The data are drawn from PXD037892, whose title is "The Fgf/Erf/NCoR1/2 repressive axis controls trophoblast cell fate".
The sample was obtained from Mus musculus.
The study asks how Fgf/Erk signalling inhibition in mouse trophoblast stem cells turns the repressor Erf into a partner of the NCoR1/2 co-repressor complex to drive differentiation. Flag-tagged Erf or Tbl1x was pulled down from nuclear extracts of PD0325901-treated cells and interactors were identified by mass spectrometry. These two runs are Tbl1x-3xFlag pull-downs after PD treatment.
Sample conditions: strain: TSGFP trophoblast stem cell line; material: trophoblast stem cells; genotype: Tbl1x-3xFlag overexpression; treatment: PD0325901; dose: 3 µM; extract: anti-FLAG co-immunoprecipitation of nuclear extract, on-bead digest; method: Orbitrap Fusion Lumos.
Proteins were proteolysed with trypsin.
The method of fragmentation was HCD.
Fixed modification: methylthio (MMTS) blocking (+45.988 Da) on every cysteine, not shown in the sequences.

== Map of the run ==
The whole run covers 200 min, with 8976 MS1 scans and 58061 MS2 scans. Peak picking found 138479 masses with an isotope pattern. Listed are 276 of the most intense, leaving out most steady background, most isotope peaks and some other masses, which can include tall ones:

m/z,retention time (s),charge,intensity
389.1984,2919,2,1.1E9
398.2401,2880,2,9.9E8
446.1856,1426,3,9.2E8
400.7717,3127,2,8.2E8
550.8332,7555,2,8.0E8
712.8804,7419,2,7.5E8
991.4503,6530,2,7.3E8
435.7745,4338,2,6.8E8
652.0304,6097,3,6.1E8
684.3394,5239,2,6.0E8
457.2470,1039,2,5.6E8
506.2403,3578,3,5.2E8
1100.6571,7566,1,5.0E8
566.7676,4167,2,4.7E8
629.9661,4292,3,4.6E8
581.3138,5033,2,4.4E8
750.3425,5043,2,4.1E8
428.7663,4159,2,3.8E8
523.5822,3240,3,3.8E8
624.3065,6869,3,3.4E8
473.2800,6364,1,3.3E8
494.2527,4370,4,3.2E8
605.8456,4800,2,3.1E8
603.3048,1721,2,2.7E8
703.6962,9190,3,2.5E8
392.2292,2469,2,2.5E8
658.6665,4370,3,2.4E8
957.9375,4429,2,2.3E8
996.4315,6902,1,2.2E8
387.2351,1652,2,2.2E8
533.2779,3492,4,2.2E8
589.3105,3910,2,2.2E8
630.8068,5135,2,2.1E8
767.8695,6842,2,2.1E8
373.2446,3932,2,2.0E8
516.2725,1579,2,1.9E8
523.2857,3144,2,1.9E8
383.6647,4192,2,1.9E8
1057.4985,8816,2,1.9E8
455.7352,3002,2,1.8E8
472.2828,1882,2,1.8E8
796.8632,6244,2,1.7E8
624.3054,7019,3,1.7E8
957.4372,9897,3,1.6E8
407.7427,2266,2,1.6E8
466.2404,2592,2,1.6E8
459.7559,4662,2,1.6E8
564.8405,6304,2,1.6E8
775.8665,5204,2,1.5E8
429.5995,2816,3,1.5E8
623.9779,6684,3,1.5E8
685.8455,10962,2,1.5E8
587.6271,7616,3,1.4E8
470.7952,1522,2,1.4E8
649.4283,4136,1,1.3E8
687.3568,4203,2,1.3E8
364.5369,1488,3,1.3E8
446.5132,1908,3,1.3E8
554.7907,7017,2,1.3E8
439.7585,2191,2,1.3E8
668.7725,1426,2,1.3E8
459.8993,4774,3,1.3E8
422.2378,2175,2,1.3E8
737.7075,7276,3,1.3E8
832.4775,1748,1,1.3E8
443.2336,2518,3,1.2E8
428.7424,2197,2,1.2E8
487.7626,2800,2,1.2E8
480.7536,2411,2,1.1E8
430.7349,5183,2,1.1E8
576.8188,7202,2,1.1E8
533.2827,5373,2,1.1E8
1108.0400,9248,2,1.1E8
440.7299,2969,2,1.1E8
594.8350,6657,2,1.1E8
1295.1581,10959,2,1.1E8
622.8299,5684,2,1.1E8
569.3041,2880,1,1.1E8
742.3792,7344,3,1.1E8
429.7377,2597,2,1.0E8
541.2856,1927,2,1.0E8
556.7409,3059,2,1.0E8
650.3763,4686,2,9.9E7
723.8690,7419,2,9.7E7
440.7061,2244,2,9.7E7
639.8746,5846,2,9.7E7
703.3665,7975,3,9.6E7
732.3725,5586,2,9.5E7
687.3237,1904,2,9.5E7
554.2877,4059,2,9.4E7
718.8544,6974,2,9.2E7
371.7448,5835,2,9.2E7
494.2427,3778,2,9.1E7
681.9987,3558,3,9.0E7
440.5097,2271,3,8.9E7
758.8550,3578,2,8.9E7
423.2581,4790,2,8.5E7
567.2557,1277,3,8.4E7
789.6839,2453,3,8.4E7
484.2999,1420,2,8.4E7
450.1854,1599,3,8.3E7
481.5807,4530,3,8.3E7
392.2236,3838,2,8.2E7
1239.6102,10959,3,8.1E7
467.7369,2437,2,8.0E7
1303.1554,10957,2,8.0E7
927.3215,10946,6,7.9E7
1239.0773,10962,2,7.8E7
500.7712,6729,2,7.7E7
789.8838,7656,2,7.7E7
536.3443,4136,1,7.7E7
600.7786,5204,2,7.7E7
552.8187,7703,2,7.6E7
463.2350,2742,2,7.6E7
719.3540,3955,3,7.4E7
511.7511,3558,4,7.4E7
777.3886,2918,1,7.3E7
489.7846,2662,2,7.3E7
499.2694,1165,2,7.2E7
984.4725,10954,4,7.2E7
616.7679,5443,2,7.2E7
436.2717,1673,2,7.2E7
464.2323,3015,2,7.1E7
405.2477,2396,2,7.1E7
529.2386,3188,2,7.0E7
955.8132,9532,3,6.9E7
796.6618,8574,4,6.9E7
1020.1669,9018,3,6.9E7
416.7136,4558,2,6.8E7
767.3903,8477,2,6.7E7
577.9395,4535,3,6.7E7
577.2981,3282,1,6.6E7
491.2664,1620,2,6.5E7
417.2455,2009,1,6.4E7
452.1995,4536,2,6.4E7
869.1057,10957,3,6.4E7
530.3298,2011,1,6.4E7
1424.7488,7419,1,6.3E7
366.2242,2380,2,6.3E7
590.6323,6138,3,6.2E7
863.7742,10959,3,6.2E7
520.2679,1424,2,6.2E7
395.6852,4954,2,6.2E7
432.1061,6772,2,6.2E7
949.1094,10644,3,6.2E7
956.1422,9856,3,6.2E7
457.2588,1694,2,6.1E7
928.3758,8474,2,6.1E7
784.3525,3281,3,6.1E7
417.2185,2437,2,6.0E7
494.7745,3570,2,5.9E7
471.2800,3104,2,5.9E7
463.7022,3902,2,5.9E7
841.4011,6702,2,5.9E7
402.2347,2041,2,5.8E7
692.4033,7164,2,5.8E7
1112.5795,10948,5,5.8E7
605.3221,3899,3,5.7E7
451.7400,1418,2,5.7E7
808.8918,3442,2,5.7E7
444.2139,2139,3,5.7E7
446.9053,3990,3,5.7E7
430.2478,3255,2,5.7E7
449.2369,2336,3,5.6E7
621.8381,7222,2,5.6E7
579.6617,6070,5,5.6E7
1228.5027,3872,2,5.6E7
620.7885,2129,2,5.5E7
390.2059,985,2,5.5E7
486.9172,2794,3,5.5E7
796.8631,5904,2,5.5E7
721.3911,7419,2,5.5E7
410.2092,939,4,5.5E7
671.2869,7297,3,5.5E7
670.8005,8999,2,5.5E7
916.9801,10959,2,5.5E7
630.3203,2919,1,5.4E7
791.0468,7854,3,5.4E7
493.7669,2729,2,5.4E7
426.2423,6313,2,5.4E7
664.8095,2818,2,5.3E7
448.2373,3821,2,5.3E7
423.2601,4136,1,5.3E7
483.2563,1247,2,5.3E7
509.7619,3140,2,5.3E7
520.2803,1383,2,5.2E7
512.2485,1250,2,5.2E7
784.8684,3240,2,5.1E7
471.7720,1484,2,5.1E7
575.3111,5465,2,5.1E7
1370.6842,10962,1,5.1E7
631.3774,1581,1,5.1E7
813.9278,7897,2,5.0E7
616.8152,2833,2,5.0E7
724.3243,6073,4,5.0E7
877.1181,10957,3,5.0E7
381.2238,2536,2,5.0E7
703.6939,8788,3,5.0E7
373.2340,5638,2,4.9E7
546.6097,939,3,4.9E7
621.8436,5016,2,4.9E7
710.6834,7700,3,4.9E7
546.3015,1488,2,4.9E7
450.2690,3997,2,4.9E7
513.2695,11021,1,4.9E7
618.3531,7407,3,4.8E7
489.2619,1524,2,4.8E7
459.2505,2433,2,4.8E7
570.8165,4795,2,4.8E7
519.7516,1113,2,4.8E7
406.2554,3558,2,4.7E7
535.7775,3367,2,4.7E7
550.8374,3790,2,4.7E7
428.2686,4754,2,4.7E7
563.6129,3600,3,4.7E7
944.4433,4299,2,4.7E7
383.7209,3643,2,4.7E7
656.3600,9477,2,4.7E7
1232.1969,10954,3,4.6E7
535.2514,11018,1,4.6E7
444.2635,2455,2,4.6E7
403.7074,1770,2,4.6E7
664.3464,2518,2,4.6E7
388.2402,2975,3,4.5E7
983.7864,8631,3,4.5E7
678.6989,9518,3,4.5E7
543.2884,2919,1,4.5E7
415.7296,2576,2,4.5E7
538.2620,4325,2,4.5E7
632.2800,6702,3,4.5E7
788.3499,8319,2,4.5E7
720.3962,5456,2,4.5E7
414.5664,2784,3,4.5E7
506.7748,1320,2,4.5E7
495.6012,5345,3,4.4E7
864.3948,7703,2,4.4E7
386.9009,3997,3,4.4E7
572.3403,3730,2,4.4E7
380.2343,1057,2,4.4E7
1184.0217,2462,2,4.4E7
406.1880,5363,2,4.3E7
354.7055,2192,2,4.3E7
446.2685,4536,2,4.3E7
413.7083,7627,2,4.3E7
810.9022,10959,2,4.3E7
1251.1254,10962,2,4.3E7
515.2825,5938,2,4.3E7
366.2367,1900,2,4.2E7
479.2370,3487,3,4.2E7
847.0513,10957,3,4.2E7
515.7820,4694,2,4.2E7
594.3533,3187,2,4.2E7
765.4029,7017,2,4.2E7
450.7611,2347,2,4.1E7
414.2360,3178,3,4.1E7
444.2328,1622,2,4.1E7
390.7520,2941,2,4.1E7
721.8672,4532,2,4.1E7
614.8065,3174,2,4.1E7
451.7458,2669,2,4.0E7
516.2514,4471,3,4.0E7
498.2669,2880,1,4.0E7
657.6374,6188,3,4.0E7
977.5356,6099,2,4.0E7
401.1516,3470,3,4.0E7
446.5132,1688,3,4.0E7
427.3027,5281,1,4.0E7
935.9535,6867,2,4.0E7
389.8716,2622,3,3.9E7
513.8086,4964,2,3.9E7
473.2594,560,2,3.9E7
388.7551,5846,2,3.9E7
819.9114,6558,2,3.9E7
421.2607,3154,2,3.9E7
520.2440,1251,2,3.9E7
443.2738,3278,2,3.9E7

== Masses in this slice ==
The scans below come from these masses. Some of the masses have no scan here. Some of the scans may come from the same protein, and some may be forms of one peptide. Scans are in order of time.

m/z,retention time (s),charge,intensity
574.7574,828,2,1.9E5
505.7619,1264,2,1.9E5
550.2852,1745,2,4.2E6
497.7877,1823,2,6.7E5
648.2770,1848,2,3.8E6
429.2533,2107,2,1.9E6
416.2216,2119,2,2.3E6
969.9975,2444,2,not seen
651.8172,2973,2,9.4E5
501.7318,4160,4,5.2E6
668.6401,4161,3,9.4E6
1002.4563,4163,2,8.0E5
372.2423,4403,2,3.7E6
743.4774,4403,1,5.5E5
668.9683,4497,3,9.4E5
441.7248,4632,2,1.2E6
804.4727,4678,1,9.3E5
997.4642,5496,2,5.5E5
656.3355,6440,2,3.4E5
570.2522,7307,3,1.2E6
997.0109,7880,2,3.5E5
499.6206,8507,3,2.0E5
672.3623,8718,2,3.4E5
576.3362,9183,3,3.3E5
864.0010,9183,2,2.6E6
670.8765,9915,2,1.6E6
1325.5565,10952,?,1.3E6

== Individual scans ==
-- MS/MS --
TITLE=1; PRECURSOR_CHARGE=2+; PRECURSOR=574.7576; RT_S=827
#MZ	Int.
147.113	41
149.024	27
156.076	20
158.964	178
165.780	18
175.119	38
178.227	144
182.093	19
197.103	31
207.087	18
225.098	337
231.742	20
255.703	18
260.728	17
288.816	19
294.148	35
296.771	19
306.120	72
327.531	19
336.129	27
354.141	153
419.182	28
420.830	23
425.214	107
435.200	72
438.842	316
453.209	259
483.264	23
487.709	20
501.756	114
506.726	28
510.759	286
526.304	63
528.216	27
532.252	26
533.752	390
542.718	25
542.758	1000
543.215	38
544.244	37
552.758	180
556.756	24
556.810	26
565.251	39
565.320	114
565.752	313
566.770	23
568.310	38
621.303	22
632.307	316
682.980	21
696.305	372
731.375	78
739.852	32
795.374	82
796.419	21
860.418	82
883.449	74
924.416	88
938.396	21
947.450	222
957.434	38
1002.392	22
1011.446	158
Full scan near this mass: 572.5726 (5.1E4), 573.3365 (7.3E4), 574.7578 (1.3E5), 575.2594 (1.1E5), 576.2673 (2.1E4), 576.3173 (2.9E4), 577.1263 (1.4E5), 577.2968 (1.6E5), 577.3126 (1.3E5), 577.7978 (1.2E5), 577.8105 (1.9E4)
Peaks accounted for: y1 at 147.11, y2 at 294.15, y4 at 528.22, y6 at 696.31, y7 at 795.37, y8 at 924.42, y9 at 1011.45, b2 at 225.10, b3 at 354.14, b4 at 453.21, b6 at 621.30, y6-CH4SO at 632.31, y7-CH4SO at 731.38, y8-CH4SO at 860.42, y9-CH4SO at 947.45, b2-H2O at 207.09, b3-H2O at 336.13, b4-H2O at 435.20, b5-H2O at 532.25, b8-H2O++ at 419.18, a2 at 197.10, a4 at 425.21, prec-CH4SO++ at 542.76, prec-H2O++ at 565.75
Sequences that fit:
1) HSEVPASM(ox)M(ox)K | 99%

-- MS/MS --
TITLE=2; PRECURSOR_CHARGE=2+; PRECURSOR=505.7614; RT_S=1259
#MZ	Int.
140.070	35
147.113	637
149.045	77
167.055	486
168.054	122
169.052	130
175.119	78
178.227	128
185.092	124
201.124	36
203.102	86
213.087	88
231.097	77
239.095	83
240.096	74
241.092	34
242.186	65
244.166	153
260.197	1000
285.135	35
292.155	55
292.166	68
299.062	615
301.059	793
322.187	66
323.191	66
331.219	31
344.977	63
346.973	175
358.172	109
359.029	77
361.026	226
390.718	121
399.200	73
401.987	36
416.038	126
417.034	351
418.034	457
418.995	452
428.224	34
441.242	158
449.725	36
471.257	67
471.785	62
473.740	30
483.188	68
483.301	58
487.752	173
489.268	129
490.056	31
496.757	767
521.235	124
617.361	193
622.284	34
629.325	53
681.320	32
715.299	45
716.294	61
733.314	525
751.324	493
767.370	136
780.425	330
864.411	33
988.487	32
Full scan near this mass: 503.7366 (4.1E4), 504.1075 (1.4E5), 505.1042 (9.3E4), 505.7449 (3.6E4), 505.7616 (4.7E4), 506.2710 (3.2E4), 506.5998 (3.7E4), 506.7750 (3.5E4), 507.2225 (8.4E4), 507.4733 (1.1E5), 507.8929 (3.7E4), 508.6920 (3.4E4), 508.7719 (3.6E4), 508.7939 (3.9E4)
Peaks accounted for: y1 at 147.11, y2 at 260.20, y4 at 489.27, y5 at 617.36, y6 at 780.43, y6++ at 390.72, y7++ at 441.24, b2 at 231.10, b6 at 751.32, b7 at 864.41, y2-H2O at 242.19, y4-H2O at 471.26, b2-H2O at 213.09, b6-H2O at 733.31, a2 at 203.10, prec-H2O++ at 496.76, internal YK at 292.17, internal KND at 358.17, internal YKND at 521.24
Sequences that fit:
1) ETYKNDIK | 99%

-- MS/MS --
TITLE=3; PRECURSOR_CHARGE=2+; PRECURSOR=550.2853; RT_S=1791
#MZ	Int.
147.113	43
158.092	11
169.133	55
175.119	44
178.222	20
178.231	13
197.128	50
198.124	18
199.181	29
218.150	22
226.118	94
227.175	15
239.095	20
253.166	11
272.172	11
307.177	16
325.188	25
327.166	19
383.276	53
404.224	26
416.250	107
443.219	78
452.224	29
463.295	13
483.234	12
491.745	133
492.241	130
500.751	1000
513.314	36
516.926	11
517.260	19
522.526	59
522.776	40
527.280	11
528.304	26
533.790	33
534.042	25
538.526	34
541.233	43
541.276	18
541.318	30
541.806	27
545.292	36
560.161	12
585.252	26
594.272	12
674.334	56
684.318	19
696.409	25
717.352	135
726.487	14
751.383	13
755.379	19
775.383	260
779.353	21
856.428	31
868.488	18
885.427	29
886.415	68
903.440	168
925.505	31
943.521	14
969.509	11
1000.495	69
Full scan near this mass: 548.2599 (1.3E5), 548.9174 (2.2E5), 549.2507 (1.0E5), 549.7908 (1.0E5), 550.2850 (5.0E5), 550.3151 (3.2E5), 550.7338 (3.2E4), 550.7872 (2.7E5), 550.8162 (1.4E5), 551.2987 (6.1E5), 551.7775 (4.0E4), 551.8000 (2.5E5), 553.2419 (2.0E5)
Peaks accounted for: y1 at 147.11, y2 at 218.15, y4 at 416.25, y5 at 545.29, y6 at 674.33, y7 at 775.38, y8 at 903.44, y8++ at 452.22, y9 at 1000.50, y9++ at 500.75, b2 at 197.13, b3 at 325.19, b6 at 684.32, y5-H2O at 527.28, y8-H2O at 885.43, y8-NH3 at 886.42, y8-H2O++ at 443.22, y9-H2O++ at 491.75, y9-NH3++ at 492.24, b3-H2O at 307.18, a2 at 169.13, prec-H2O++ at 541.28, internal PQ-CO at 198.12, internal PQ at 226.12, internal PQT at 327.17, internal PQTEE at 585.25
Sequences that fit:
1) VPQTEEPTAK | 99%

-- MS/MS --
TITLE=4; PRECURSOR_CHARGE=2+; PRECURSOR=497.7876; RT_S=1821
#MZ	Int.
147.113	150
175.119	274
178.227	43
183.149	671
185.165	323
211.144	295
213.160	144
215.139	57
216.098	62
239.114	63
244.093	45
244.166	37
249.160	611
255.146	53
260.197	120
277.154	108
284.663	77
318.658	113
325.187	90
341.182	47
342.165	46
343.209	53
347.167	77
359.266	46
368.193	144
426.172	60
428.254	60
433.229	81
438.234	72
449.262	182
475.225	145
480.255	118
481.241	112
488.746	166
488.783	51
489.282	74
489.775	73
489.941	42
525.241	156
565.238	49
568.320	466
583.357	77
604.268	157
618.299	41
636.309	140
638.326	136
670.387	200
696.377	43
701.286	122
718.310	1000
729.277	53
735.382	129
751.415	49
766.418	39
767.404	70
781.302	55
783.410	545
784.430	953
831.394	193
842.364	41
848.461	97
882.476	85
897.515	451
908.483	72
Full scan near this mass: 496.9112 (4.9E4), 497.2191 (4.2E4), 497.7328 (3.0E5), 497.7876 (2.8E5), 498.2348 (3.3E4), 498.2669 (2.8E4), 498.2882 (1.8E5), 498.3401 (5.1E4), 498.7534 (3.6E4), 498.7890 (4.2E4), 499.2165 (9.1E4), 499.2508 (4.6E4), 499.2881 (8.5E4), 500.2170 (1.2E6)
Peaks accounted for: y1 at 147.11, y2 at 260.20, y3 at 359.27, y5 at 583.36, y6 at 670.39, y7 at 784.43, y8 at 897.52, y8++ at 449.26, b2 at 211.14, b3 at 325.19, b6 at 636.31, b6++ at 318.66, b7 at 735.38, b7++ at 368.19, b8 at 848.46, y7-H2O at 766.42, y7-NH3 at 767.40, b5-H2O at 481.24, b6-H2O at 618.30, a2 at 183.15, prec-H2O++ at 488.78, internal VL-CO at 185.17, internal VL at 213.16, internal NSSH at 426.17
Sequences that fit:
1) PLNSSHVLK | 99%

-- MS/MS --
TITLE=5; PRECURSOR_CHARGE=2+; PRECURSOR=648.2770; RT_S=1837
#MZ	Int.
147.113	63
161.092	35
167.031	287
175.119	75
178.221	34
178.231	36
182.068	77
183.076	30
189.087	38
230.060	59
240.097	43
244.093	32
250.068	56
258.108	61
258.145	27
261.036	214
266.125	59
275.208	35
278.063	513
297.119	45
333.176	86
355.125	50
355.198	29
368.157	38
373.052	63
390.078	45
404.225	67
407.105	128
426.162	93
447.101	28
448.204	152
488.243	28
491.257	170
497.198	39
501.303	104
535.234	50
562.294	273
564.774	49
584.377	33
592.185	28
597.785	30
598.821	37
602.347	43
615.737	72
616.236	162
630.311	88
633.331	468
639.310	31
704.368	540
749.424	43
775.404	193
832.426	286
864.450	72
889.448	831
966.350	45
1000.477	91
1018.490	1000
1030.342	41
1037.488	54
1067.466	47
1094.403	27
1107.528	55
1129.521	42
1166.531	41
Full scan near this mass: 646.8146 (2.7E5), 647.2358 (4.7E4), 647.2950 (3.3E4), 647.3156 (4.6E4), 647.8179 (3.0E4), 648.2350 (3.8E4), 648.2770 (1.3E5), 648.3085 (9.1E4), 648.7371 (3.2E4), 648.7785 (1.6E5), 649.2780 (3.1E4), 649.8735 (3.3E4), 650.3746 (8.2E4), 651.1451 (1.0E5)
Peaks accounted for: y1 at 175.12, y3 at 404.23, y4 at 491.26, y5 at 562.29, y6 at 633.33, y7 at 704.37, y8 at 775.40, y9 at 832.43, y10 at 889.45, y11 at 1018.49, b2 at 278.06, b3 at 407.11, b6 at 592.19, y11-H2O at 1000.48, y12-NH3 at 1129.52, y12-H2O++ at 564.77, b2-NH3 at 261.04, b3-NH3 at 390.08, b4-NH3 at 447.10, a2 at 250.07, internal ST-CO at 161.09, internal ST at 189.09, internal QE-H2O at 240.10, internal EGG at 244.09, internal QE at 258.11
Sequences that fit:
1) CQEGGAAAASTQR | 99%

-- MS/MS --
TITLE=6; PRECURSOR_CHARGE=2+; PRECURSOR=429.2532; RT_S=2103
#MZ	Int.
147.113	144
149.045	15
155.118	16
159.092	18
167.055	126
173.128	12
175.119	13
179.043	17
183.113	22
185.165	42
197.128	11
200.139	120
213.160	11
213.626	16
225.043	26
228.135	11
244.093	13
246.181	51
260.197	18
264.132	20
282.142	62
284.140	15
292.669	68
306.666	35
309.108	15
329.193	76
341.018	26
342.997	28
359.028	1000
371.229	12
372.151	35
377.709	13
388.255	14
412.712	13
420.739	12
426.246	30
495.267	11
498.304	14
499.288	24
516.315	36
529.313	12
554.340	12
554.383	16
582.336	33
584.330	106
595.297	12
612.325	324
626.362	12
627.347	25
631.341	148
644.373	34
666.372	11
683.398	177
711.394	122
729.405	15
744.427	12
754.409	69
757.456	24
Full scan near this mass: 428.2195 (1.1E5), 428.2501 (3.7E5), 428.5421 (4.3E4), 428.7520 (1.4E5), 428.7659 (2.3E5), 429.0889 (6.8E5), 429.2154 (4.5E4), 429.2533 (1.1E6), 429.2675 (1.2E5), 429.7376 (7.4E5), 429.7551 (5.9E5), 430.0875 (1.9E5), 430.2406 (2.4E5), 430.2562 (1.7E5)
Peaks accounted for: y1 at 147.11, y2 at 246.18, y4 at 529.31, b3 at 329.19, b4 at 426.25, b4++ at 213.63, b5 at 612.33, b5++ at 306.67, b6 at 711.39, b5-NH3 at 595.30, a5 at 584.33, a6 at 683.40, prec-NH3++ at 420.74, imm(W) at 159.09
Sequences that fit:
1) RTAPWVK | 95%

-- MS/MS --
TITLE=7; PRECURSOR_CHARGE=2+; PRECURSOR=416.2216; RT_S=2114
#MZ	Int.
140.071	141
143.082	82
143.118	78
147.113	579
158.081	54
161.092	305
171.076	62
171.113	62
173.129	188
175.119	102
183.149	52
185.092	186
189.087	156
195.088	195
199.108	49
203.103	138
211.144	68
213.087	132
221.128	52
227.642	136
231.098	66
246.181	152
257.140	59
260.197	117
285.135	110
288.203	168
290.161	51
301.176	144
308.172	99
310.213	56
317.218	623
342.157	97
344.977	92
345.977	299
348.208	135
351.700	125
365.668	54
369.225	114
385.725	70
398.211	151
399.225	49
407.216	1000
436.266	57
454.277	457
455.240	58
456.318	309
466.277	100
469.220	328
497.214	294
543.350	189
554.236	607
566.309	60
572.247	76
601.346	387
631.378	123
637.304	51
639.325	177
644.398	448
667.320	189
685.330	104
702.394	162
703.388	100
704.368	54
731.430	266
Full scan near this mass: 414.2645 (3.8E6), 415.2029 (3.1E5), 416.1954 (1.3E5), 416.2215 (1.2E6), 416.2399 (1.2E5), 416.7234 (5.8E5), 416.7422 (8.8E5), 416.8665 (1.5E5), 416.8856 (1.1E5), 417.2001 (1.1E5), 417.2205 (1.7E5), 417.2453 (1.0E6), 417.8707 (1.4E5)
Peaks accounted for: y1 at 147.11, y2 at 260.20, y3 at 317.22, y4 at 454.28, y4++ at 227.64, y5 at 601.35, y5++ at 301.18, y6 at 702.39, y6++ at 351.70, b2 at 231.10, b5 at 572.25, b6 at 685.33, y4-H2O at 436.27, b2-H2O at 213.09, b4-H2O at 497.21, b5-H2O at 554.24, b6-H2O at 667.32, a2 at 203.10, prec-H2O++ at 407.22, internal GL-CO at 143.12, internal GL at 171.11, internal HG at 195.09, internal FH-CO at 257.14, internal FH at 285.14, internal HGL at 308.17, internal FHG at 342.16, internal FHGL at 455.24
Sequences that fit:
1) ETFHGLK | 99%

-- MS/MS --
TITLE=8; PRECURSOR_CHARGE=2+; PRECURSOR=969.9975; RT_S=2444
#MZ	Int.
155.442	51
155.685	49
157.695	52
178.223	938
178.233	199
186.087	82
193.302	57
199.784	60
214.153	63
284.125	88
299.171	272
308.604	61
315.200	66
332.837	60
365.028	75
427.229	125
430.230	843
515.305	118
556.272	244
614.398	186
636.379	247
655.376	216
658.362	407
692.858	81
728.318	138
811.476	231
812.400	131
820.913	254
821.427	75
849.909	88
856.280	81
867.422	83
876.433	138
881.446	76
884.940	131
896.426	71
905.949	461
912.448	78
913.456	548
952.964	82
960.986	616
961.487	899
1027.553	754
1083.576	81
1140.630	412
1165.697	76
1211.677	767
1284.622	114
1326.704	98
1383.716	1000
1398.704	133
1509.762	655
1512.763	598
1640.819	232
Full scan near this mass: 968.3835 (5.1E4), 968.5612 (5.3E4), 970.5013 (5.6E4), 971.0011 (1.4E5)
Peaks accounted for: y4 at 430.23, y6 at 655.38, y7 at 811.48, y9 at 1027.55, y10 at 1140.63, y11 at 1211.68, y12 at 1326.70, y13 at 1383.72, y14 at 1512.76, y15 at 1640.82, y15++ at 820.91, y16++ at 884.94, y17++ at 913.46, b3 at 299.17, b4 at 427.23, b5 at 556.27, b7 at 728.32, b9 at 912.45, b12 at 1284.62, b14 at 1509.76, y15-NH3++ at 812.40, y16-NH3++ at 876.43, prec-H2O++ at 960.99, prec-NH3++ at 961.49, internal GQ at 186.09, internal PGE at 284.13
Sequences that fit:
1) IGQQEGDAISERPKPGEK | 99%

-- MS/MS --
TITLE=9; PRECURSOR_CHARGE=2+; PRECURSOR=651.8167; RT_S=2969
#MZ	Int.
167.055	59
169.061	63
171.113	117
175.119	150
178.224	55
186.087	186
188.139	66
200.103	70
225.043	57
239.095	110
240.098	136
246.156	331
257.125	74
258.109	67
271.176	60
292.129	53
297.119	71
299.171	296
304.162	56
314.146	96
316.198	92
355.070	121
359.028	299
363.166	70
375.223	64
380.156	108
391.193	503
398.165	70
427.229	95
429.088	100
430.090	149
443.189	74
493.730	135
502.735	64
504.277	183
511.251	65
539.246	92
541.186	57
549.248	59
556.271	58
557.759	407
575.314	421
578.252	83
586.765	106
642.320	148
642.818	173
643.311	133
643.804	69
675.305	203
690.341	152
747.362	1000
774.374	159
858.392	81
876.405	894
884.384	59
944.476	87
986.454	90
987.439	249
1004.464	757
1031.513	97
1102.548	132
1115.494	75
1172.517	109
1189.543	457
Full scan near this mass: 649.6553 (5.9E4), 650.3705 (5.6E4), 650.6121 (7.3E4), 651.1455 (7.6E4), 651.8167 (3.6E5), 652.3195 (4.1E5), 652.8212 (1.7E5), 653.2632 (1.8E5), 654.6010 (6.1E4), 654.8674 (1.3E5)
Relative to scan 8, this peptide measures about 636.36 Da lighter. Shared peaks include scan 8's b3, b4 and b5. Shifted by that mass: scan 8's y7 to 175.12 (y1 here), y9 to 391.19 (y3 here), y10 to 504.28 (y4 here), y11 to 575.31 (y5 here), y12 to 690.34 (y6 here).
Peaks accounted for: y1 at 175.12, y2 at 304.16, y3 at 391.19, y4 at 504.28, y5 at 575.31, y6 at 690.34, y7 at 747.36, y8 at 876.41, y9 at 1004.46, y9++ at 502.74, y11 at 1189.54, b2 at 171.11, b3 at 299.17, b4 at 427.23, b5 at 556.27, y8-H2O at 858.39, y9-H2O at 986.45, y9-NH3 at 987.44, y9-H2O++ at 493.73, y10-NH3 at 1115.49, y10-H2O++ at 557.76, y11-NH3 at 1172.52, y11-NH3++ at 586.77, b5-NH3 at 539.25, a3 at 271.18, prec-H2O++ at 642.82, internal GQ at 186.09, internal QE-H2O at 240.10, internal QQ at 257.13, internal QE at 258.11, internal GQQ at 314.15, internal GQQE at 443.19
Sequences that fit:
1) IGQQEGDAISER | 99%

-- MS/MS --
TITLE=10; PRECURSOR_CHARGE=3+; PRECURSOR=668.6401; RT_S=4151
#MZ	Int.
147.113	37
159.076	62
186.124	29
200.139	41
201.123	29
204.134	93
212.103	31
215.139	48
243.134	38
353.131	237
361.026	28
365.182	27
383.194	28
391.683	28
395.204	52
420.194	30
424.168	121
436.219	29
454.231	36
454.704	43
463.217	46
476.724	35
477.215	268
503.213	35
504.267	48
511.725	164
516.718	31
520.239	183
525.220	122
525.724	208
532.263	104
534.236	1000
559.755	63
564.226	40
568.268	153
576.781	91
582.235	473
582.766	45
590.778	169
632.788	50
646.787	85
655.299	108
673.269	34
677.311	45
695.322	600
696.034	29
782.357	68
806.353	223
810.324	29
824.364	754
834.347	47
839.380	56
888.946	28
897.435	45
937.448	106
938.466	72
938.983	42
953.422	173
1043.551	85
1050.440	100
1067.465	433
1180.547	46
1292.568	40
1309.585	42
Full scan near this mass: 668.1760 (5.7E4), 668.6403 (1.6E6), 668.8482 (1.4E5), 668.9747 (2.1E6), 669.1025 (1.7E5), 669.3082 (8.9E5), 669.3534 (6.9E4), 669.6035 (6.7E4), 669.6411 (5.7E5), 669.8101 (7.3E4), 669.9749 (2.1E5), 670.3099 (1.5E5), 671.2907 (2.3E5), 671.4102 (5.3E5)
Peaks accounted for: y1 at 147.11, y2 at 204.13, y3 at 353.13, y4 at 424.17, y5 at 525.22, y6 at 582.24, y8 at 824.36, y9 at 937.45, b2 at 159.08, b4 at 395.20, b5 at 532.26, b6 at 695.32, b7 at 782.36, b7++ at 391.68, b8 at 839.38, b8++ at 420.19, b9 at 953.42, b9++ at 477.22, b10 at 1067.47, b10++ at 534.24, b11 at 1180.55, b11++ at 590.78, b12 at 1309.59, b12++ at 655.30, y2-H2O at 186.12, y6-H2O at 564.23, y8-H2O at 806.35, b6-H2O at 677.31, b10-NH3 at 1050.44, b10-NH3++ at 525.72, b12-NH3 at 1292.57, b12-NH3++ at 646.79, a5 at 504.27, internal IE-CO at 215.14, internal IE at 243.13
Sequences that fit:
1) TGVHHYSGNNIELGTACGK | 99%

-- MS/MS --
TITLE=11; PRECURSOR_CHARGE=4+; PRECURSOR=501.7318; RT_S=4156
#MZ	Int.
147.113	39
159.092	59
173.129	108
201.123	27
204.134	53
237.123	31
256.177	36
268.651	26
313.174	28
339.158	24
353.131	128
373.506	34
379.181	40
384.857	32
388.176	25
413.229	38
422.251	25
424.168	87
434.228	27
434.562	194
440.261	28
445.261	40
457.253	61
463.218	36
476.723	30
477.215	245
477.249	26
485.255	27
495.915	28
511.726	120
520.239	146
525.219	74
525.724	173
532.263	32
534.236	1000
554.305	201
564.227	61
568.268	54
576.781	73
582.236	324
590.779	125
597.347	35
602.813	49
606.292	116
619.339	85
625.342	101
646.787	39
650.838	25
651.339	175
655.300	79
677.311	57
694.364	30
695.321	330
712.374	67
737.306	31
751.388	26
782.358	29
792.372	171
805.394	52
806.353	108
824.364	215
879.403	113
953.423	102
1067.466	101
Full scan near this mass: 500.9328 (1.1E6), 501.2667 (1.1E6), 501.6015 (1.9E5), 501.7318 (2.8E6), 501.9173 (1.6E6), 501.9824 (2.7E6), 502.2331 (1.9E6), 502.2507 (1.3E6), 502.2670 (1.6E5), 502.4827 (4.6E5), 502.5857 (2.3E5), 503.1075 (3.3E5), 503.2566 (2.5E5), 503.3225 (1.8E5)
Same neutral mass as scan 10, in a different charge state and at about the same time. The peaks in common include scan 10's b12++, y1, y2, y3, y4, y5, y6 and y8.
Peaks accounted for: y1 at 147.11, y2 at 204.13, y3 at 353.13, y4 at 424.17, y5 at 525.22, y6 at 582.24, y8 at 824.36, b5 at 532.26, b6 at 695.32, b7 at 782.36, b9 at 953.42, b9++ at 477.22, b10 at 1067.47, b10++ at 534.24, b11++ at 590.78, b12++ at 655.30, y6-H2O at 564.23, y8-H2O at 806.35, b6-H2O at 677.31, b6-H2O++ at 339.16, b10-NH3++ at 525.72, b12-NH3++ at 646.79
Sequences that fit:
1) TGVHHYSGNNIELGTACGK | 99%

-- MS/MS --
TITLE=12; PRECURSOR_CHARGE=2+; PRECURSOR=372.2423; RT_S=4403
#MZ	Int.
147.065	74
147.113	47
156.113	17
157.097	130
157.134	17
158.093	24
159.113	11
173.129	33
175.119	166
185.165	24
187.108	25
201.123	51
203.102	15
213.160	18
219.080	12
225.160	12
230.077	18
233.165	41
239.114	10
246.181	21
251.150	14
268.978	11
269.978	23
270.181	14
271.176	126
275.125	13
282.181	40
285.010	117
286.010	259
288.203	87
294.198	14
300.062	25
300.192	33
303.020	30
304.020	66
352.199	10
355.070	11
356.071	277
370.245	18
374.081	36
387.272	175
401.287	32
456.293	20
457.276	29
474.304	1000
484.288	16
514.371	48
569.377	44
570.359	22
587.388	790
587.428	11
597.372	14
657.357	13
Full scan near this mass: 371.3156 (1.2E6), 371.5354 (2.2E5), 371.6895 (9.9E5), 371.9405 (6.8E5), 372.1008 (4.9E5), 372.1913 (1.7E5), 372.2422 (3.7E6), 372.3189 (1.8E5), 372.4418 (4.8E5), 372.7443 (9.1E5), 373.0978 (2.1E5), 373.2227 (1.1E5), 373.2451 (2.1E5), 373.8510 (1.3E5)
Peaks accounted for: y1 at 175.12, y2 at 288.20, y3 at 387.27, y4 at 474.30, y5 at 587.39, y5++ at 294.20, b2 at 157.10, b3 at 270.18, y1-NH3 at 158.09, y2-NH3 at 271.18, y3-NH3 at 370.25, y4-H2O at 456.29, y4-NH3 at 457.28, y5-NH3 at 570.36, internal SV-CO at 159.11, internal IS-CO at 173.13, internal VI-CO at 185.17, internal SV at 187.11, internal IS at 201.12, internal VI at 213.16, internal VIS-H2O at 282.18, internal VIS at 300.19
Sequences that fit:
1) GVISVIR | 99%

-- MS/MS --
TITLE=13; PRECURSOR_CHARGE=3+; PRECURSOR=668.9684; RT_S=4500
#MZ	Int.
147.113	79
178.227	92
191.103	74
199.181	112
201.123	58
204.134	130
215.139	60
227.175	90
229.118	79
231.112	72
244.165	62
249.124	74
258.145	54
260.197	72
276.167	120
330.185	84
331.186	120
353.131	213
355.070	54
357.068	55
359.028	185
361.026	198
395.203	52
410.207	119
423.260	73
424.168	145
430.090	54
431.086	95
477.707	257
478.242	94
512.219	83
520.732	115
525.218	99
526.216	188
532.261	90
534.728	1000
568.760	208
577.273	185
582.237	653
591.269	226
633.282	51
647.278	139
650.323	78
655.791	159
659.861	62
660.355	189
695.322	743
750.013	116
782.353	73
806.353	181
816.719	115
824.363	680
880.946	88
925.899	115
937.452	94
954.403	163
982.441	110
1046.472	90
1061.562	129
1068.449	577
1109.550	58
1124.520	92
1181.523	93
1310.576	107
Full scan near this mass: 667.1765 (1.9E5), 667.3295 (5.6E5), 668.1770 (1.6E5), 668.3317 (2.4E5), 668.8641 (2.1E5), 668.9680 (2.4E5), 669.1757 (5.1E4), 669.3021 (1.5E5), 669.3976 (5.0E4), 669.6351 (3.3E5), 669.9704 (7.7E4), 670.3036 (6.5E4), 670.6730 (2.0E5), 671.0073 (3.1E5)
Compared with scan 10, the neutral mass is about 0.98 Da heavier. Recurring here: scan 10's y1, y2, y3, y4, y5, y6, y8 and y9. Shifted by that mass, divided by the ion's charge: that scan's b9 to 954.40, b9++ to 477.71, b10 to 1068.45, b10++ to 534.73, b11 to 1181.52.
Peaks accounted for: y1 at 147.11, y2 at 204.13, y3 at 353.13, y4 at 424.17, y5 at 525.22, y6 at 582.24, y8 at 824.36, y9 at 937.45, b3 at 258.15, b4 at 395.20, b5 at 532.26, b6 at 695.32, b7 at 782.35, b9 at 954.40, b9++ at 477.71, b10 at 1068.45, b10++ at 534.73, b11 at 1181.52, b11++ at 591.27, b12 at 1310.58, b12++ at 655.79, y8-H2O at 806.35, b10-NH3++ at 526.22, b12-NH3++ at 647.28
Sequences that fit:
1) TGVHHYSGN(deam)NIELGTACGK | 90%

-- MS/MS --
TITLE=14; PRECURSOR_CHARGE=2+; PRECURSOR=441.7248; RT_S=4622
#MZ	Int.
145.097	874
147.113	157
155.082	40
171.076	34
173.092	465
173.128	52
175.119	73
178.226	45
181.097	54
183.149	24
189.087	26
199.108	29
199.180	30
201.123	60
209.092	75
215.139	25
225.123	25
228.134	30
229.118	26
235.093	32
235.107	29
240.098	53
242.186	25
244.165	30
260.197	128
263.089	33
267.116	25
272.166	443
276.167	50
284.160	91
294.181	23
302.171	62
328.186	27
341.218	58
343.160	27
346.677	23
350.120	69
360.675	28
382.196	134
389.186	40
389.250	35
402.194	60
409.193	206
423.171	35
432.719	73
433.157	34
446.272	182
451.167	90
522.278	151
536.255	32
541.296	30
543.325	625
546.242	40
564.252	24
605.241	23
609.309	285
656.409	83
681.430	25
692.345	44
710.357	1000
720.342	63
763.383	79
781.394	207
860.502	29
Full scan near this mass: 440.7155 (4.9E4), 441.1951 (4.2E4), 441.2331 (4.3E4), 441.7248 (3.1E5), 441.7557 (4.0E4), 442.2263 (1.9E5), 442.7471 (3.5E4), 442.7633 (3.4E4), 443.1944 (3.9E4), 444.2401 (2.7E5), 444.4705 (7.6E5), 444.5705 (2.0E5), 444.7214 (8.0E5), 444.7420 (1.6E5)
Peaks accounted for: y1 at 147.11, y2 at 260.20, y3 at 409.19, y4 at 522.28, y5 at 609.31, y6 at 710.36, y7 at 781.39, b2 at 173.09, y2-H2O at 242.19, y6-H2O at 692.35, y6-H2O++ at 346.68, y7-H2O at 763.38, y7-H2O++ at 382.20, b2-H2O at 155.08, b4-H2O at 343.16, b6-H2O at 605.24, a2 at 145.10, prec-H2O++ at 432.72, internal TS-H2O at 171.08, internal SL-CO at 173.13, internal TS at 189.09, internal SL at 201.12, internal LC-CO at 235.09, internal LC at 263.09, internal TSL-H2O at 284.16, internal TSL at 302.17, internal SLC at 350.12, internal TSLC at 451.17
Sequences that fit:
1) TATSLCLK | 99%
Probable second peptide in the scan: EPLPGLTR (2+, m/z 441.76): y1 at 175.12, y2 at 276.17, y3 at 389.25, y4 at 446.27, y5 at 543.33, y6 at 656.41

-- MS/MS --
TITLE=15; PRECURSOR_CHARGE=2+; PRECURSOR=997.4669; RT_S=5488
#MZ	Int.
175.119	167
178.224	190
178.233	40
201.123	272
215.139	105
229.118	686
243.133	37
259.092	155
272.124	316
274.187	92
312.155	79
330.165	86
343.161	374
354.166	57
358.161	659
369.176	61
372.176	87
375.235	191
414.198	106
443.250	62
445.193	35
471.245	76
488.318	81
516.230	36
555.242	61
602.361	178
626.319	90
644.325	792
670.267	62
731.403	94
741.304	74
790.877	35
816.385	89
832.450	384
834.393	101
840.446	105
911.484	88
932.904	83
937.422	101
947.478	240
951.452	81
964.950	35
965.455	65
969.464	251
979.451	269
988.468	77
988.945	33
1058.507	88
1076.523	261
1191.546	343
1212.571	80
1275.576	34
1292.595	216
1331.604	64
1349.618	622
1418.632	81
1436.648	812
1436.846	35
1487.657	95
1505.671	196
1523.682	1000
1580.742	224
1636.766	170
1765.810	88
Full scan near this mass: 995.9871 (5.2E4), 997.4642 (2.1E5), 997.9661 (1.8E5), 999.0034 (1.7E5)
Peaks accounted for: y1 at 175.12, y2 at 274.19, y3 at 375.24, y4 at 488.32, y5 at 602.36, y6 at 731.40, y7 at 832.45, y8 at 947.48, y9 at 1076.52, y10 at 1191.55, y11 at 1292.60, y12 at 1349.62, y13 at 1436.65, y14 at 1523.68, y15 at 1636.77, y16 at 1765.81, b2 at 229.12, b3 at 358.16, b4 at 471.25, y9-H2O at 1058.51, y11-NH3 at 1275.58, y12-H2O at 1331.60, y13-H2O at 1418.63, y14-H2O at 1505.67, a2 at 201.12, a3 at 330.17, a4 at 443.25, prec-NH3++ at 988.95, internal LT at 215.14, internal EL at 243.13, internal EE at 259.09, internal EEL-H2O at 354.17, internal EEL at 372.18
Sequences that fit:
1) VEELSSGTDEDTENLTVR | 99%

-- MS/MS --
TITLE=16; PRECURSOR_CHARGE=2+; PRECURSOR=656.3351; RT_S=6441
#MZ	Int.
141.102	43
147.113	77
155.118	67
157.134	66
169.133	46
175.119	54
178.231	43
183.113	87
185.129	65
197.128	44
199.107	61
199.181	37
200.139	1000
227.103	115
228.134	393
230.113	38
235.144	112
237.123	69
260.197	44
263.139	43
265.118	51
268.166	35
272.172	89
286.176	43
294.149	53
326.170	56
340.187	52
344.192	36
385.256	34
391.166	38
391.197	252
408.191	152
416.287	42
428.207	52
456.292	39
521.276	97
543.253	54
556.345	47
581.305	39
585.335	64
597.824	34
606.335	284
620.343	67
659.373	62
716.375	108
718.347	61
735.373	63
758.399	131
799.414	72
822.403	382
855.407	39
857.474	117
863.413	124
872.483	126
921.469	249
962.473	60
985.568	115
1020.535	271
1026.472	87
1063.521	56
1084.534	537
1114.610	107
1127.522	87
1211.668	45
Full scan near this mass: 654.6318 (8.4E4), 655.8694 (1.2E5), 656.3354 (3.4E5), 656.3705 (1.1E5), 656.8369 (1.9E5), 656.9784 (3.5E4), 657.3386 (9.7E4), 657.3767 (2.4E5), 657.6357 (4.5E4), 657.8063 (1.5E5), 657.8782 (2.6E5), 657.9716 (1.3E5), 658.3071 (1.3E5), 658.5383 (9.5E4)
Peaks accounted for: y1 at 147.11, y2 at 294.15, y3 at 408.19, y4 at 521.28, y5 at 620.34, y6 at 735.37, y7 at 822.40, y8 at 921.47, y9 at 1084.53, b2 at 228.13, b3 at 391.20, y3-CH4SO at 344.19, y3-NH3 at 391.17, y5-CH4SO at 556.35, y6-NH3 at 718.35, y7-CH4SO at 758.40, y8-CH4SO at 857.47, y9-CH4SO at 1020.54, a2 at 200.14, internal YV-CO at 235.14, internal YV at 263.14
Sequences that fit:
1) NIYVSDVLNM(ox)K | 99%

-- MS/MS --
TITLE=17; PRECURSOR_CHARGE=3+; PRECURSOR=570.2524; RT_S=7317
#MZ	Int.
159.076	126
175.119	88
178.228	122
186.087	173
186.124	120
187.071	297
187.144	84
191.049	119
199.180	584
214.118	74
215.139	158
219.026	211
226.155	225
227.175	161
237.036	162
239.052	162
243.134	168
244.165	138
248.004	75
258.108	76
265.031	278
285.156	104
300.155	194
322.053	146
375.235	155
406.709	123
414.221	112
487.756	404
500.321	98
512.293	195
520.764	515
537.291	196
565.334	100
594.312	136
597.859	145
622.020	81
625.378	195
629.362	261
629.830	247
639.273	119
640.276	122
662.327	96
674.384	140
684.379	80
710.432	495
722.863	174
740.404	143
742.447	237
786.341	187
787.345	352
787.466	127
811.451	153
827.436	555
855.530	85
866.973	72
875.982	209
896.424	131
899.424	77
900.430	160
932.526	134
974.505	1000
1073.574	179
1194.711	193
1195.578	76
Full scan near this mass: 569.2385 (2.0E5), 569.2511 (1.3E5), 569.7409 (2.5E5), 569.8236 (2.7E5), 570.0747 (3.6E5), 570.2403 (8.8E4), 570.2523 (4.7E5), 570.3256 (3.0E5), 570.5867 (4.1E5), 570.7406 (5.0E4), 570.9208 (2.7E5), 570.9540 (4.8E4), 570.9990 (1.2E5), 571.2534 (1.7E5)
Peaks accounted for: y1 at 175.12, y3 at 375.24, y4 at 512.29, y5 at 625.38, y6 at 740.40, y7 at 827.44, y7++ at 414.22, y8 at 974.51, y8++ at 487.76, y9 at 1073.57, y9++ at 537.29, y10++ at 594.31, y11++ at 629.83, y13++ at 722.86, b2 at 265.03, b3 at 322.05, a2 at 237.04, internal GEA at 258.11, internal ANV at 285.16
Sequences that fit:
1) CDGEANVFSDLHSLR | 99%
Probable second peptide in the scan: LLGELESDPKPLEIIEQKPK (4+, m/z 569.82): b2 at 227.18, y2 at 244.17, y4 at 500.32, y5 at 629.36, y6 at 742.45, y7 at 855.53, y10 at 1194.71

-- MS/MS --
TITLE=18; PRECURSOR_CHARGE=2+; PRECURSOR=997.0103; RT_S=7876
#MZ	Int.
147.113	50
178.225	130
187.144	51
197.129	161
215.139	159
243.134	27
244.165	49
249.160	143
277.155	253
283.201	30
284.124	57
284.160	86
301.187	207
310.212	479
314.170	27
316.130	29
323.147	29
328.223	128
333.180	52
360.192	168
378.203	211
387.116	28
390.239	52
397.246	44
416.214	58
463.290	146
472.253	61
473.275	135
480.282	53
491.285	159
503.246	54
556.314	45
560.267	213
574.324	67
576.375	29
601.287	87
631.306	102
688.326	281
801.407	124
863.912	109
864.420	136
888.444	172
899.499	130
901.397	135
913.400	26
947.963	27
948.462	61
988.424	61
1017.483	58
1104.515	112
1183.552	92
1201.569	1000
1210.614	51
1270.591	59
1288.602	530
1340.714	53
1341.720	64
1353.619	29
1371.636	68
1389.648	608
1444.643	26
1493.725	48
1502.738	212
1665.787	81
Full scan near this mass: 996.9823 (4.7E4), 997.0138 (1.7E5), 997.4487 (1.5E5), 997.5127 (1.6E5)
Peaks accounted for: y1 at 147.11, y2 at 244.17, y3 at 301.19, y4 at 416.21, y5 at 503.25, y6 at 560.27, y7 at 631.31, y8 at 688.33, y9 at 801.41, y10 at 888.44, y11 at 1017.48, y12 at 1104.52, y13 at 1201.57, y13++ at 601.29, y14 at 1288.60, y15 at 1389.65, y16 at 1502.74, y17 at 1665.79, b2 at 215.14, b3 at 328.22, b4 at 491.29, y3-NH3 at 284.16, y13-H2O at 1183.55, y14-H2O at 1270.59, y15-H2O at 1371.64, b2-H2O at 197.13, b3-H2O at 310.21, b4-H2O at 473.28, a2 at 187.14, a4 at 463.29, internal LY-CO at 249.16, internal LY at 277.16, internal TLY-H2O at 360.19, internal TLY at 378.20, internal LYL at 390.24
Sequences that fit:
1) LTLYLTSPSESLGAGSDGPK | 99%

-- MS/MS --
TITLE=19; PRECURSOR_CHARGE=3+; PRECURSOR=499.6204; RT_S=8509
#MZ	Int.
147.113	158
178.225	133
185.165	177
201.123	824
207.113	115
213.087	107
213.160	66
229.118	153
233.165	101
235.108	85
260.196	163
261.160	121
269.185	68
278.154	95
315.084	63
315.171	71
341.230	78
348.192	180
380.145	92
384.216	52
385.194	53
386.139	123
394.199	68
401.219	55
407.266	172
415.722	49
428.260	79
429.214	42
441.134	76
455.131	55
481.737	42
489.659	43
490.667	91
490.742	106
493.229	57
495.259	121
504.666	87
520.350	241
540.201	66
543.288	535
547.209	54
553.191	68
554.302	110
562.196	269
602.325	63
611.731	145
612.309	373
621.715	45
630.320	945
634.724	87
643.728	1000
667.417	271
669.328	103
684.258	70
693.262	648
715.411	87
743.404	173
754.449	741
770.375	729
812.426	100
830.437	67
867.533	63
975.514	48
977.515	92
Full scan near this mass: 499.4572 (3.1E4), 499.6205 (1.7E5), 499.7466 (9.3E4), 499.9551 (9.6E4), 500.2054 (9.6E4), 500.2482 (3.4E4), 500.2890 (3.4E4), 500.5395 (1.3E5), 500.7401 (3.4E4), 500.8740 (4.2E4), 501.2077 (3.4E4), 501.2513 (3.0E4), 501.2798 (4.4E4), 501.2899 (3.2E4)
Peaks accounted for: y1 at 147.11, y2 at 260.20, y3 at 407.27, y4 at 520.35, y5 at 667.42, y6 at 754.45, y7 at 867.53, b3 at 341.23, b4 at 428.26, b5 at 543.29, b6 at 630.32, b7 at 743.40, b8 at 830.44, b8++ at 415.72, b6-H2O at 612.31, b8-H2O at 812.43, a6 at 602.33, a7 at 715.41, internal LSF at 348.19, internal SFLF at 495.26
Sequences that fit:
1) RIASDSLSFLFIK | 99%

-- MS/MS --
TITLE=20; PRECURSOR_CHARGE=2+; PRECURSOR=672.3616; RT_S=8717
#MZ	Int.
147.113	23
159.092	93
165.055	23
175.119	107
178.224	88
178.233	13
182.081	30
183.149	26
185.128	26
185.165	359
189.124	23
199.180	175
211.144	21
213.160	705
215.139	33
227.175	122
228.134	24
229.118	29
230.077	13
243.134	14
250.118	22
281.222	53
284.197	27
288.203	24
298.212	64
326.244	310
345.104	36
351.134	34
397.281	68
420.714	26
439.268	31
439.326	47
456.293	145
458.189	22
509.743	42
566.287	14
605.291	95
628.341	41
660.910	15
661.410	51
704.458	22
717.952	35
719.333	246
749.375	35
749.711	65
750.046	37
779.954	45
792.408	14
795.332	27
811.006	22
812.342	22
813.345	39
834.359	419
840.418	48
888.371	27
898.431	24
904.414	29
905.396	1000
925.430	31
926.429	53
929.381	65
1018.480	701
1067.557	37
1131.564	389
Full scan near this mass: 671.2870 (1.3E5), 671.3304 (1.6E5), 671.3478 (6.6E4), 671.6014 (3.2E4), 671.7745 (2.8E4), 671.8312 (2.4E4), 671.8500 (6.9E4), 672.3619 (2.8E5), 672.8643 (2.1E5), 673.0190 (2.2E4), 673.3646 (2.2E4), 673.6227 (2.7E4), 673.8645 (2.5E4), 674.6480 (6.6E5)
Peaks accounted for: y1 at 175.12, y2 at 288.20, y4 at 456.29, y5 at 605.29, y6 at 719.33, y7 at 834.36, y8 at 905.40, y9 at 1018.48, y9++ at 509.74, y10 at 1131.56, y10++ at 566.29, b2 at 213.16, b3 at 326.24, b4 at 439.33, y4-NH3 at 439.27, y8-NH3 at 888.37, a2 at 185.17, internal LA at 185.13, internal IL-CO at 199.18, internal IL at 227.18, internal N(deam)N at 230.08, internal ILA at 298.21, internal VILA at 397.28
Sequences that fit:
1) LVILAN(deam)NCPALR | 98%

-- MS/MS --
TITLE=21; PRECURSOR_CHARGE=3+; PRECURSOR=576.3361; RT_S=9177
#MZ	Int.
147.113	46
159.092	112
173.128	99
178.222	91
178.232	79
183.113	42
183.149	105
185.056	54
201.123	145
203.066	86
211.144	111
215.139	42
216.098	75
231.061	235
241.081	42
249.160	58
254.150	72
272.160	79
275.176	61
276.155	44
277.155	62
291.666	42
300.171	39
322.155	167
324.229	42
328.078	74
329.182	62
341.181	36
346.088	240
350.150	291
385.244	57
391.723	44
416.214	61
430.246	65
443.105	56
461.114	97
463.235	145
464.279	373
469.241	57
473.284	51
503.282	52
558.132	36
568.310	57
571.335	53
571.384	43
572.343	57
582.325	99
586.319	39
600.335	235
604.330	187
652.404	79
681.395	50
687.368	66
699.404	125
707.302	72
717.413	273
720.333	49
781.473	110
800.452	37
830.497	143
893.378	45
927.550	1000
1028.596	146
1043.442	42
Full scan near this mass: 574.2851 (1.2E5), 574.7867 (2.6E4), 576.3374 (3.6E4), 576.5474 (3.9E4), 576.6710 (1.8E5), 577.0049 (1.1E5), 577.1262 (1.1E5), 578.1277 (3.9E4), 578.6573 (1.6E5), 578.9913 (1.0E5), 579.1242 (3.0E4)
Peaks accounted for: y1 at 147.11, y2 at 276.16, y4 at 503.28, y5 at 604.33, y6 at 717.41, y7 at 830.50, y8 at 927.55, y8++ at 464.28, y9 at 1028.60, b2 at 201.12, b3 at 272.16, b4 at 385.24, b6 at 600.34, b7 at 699.40, b8 at 800.45, y5-H2O at 586.32, b2-H2O at 183.11, b3-H2O at 254.15, b6-H2O at 582.33, b7-H2O at 681.40, a2 at 173.13, a6 at 572.34, internal PL-CO at 183.15, internal PL at 211.14, internal LT at 215.14, internal SQ at 216.10, internal PLL at 324.23, internal LSQ at 329.18, internal SQVT at 416.21, internal PLLTNI at 652.40
Sequences that fit:
1) LSALSQVTPLLTNIEK | 99%

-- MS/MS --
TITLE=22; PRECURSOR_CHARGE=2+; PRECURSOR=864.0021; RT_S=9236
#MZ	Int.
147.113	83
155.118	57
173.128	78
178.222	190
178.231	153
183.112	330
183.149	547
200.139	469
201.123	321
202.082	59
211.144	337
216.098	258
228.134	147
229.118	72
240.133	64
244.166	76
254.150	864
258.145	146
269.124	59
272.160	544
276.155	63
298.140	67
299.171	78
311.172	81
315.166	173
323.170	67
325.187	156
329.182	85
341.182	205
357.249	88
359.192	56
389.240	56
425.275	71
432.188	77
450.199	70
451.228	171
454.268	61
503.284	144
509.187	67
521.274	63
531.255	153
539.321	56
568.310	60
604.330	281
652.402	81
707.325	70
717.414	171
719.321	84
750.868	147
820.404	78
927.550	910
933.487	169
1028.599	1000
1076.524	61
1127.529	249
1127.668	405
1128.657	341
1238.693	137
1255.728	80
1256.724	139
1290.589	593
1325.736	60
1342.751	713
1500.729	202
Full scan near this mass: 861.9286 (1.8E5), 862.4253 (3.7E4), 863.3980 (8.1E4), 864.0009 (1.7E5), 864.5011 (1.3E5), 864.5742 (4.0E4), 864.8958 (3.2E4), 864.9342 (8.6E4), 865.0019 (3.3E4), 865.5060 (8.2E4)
The same neutral mass as scan 21, at another charge. The peaks in common include scan 21's b3, y1, y2, y4, y5, y6, y8 and y9.
Peaks accounted for: y1 at 147.11, y2 at 276.16, y3 at 389.24, y4 at 503.28, y5 at 604.33, y6 at 717.41, y8 at 927.55, y9 at 1028.60, y10 at 1127.67, y11 at 1255.73, y12 at 1342.75, b2 at 201.12, b3 at 272.16, y2-H2O at 258.15, y11-NH3 at 1238.69, y12-NH3 at 1325.74, b2-H2O at 183.11, b3-H2O at 254.15, b5-H2O at 454.27, a2 at 173.13, a3 at 244.17, internal PL-CO at 183.15, internal QV-CO at 200.14, internal PL at 211.14, internal SQ at 216.10, internal QV at 228.13, internal LSQ-H2O at 311.17, internal SQV at 315.17, internal LSQ at 329.18, internal SALS at 359.19, internal TPLL at 425.28, internal PLLTN at 539.32, internal PLLTNI at 652.40
Sequences that fit:
1) LSALSQVTPLLTNIEK | 99%

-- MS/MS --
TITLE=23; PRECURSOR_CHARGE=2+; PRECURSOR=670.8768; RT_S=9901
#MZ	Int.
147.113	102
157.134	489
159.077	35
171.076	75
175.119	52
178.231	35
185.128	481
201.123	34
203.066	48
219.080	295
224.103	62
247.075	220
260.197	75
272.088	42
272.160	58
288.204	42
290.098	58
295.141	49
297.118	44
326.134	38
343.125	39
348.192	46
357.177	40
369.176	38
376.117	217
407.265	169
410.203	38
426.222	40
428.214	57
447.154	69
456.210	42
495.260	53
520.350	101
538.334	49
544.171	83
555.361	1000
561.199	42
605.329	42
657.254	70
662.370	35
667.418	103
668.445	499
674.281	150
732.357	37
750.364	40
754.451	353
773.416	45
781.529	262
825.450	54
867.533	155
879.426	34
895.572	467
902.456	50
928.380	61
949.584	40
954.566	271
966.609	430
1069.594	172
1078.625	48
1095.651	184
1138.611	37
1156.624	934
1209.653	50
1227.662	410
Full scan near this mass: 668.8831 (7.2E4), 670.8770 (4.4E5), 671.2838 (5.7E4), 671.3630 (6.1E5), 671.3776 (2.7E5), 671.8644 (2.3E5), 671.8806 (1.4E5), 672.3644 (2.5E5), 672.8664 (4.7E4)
Against scan 19, the neutral mass is about 156.10 Da lighter. The peaks in common include that scan's y1, y2, y3, y4, y5, y6 and y7. Moved by the same mass: scan 19's b3 to 185.13 (b2 here), b4 to 272.16 (b3 here).
Peaks accounted for: y1 at 147.11, y2 at 260.20, y3 at 407.27, y4 at 520.35, y5 at 667.42, y6 at 754.45, y7 at 867.53, y8 at 954.57, y9 at 1069.59, y10 at 1156.62, y11 at 1227.66, b2 at 185.13, b3 at 272.16, y10-H2O at 1138.61, y11-H2O at 1209.65, y11-H2O++ at 605.33, b4-H2O at 369.18, b5-H2O at 456.21, a2 at 157.13, internal AS at 159.08, internal SL at 201.12, internal SD at 203.07, internal SDS-H2O at 272.09, internal SDS at 290.10, internal LSF at 348.19, internal SFLF at 495.26
Sequences that fit:
1) IASDSLSFLFIK | 99%
Probable second peptide in the scan: DMEANLLPGLLR (2+, m/z 671.36): y1 at 175.12, b2 at 247.08, y2 at 288.20, b3 at 376.12, b4 at 447.15, y5 at 555.36, b5 at 561.20, y6 at 668.45, b6 at 674.28, y7 at 781.53, y8 at 895.57, y9 at 966.61, y10 at 1095.65

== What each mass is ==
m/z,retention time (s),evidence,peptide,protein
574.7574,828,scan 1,HSEVPASM(ox)M(ox)K,L1td1
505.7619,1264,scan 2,ETYKNDIK,L1td1
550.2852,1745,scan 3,VPQTEEPTAK,L1td1
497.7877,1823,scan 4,PLNSSHVLK,L1td1
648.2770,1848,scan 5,CQEGGAAAASTQR,L1td1
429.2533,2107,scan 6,RTAPWVK,L1td1
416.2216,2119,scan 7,ETFHGLK,L1td1
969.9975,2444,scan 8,IGQQEGDAISERPKPGEK,L1td1
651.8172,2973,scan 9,IGQQEGDAISER,L1td1
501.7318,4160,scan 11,TGVHHYSGNNIELGTACGK,Rpl30
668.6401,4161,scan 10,TGVHHYSGNNIELGTACGK,Rpl30
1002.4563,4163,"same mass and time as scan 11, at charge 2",TGVHHYSGNNIELGTACGK,Rpl30
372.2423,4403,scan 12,GVISVIR,L1td1 (or a close relative)
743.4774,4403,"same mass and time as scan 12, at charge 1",GVISVIR,L1td1 (or a close relative)
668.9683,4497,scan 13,TGVHHYSGN(deam)NIELGTACGK,Rpl30
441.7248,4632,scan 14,TATSLCLK,L1td1
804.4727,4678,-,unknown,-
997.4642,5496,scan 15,VEELSSGTDEDTENLTVR,L1td1
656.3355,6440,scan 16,NIYVSDVLNM(ox)K,L1td1
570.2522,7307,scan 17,CDGEANVFSDLHSLR,L1td1
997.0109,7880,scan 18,LTLYLTSPSESLGAGSDGPK,L1td1
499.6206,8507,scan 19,RIASDSLSFLFIK,L1td1
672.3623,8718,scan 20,LVILAN(deam)NCPALR,Rpl30
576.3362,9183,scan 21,LSALSQVTPLLTNIEK,L1td1
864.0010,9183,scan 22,LSALSQVTPLLTNIEK,L1td1
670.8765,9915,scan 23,IASDSLSFLFIK,L1td1
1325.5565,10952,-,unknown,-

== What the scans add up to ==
- Scans 1, 2, 3, 4, 5, 6, 7, 8, 9, 12, 14, 15, 16, 17, 18, 19, 21, 22 and 23: 18 peptides of LINE-1 type transposase domain-containing protein 1 (L1td1, Q587J6). These scans cover residues 27-44, 62-69, 75-81, 87-122, 133-141, 246-260, 305-317, 425-431, 450-462, 468-487, 494-509, 514-523, 538-544 and 555-565 of its 782 residues. 1 of the peptides could also come from a close relative.
- Scans 10, 11, 13 and 20: 2 peptides of Large ribosomal subunit protein eL30 (Rpl30, P62889). These scans cover residues 45-56 and 69-87 of its 115 residues.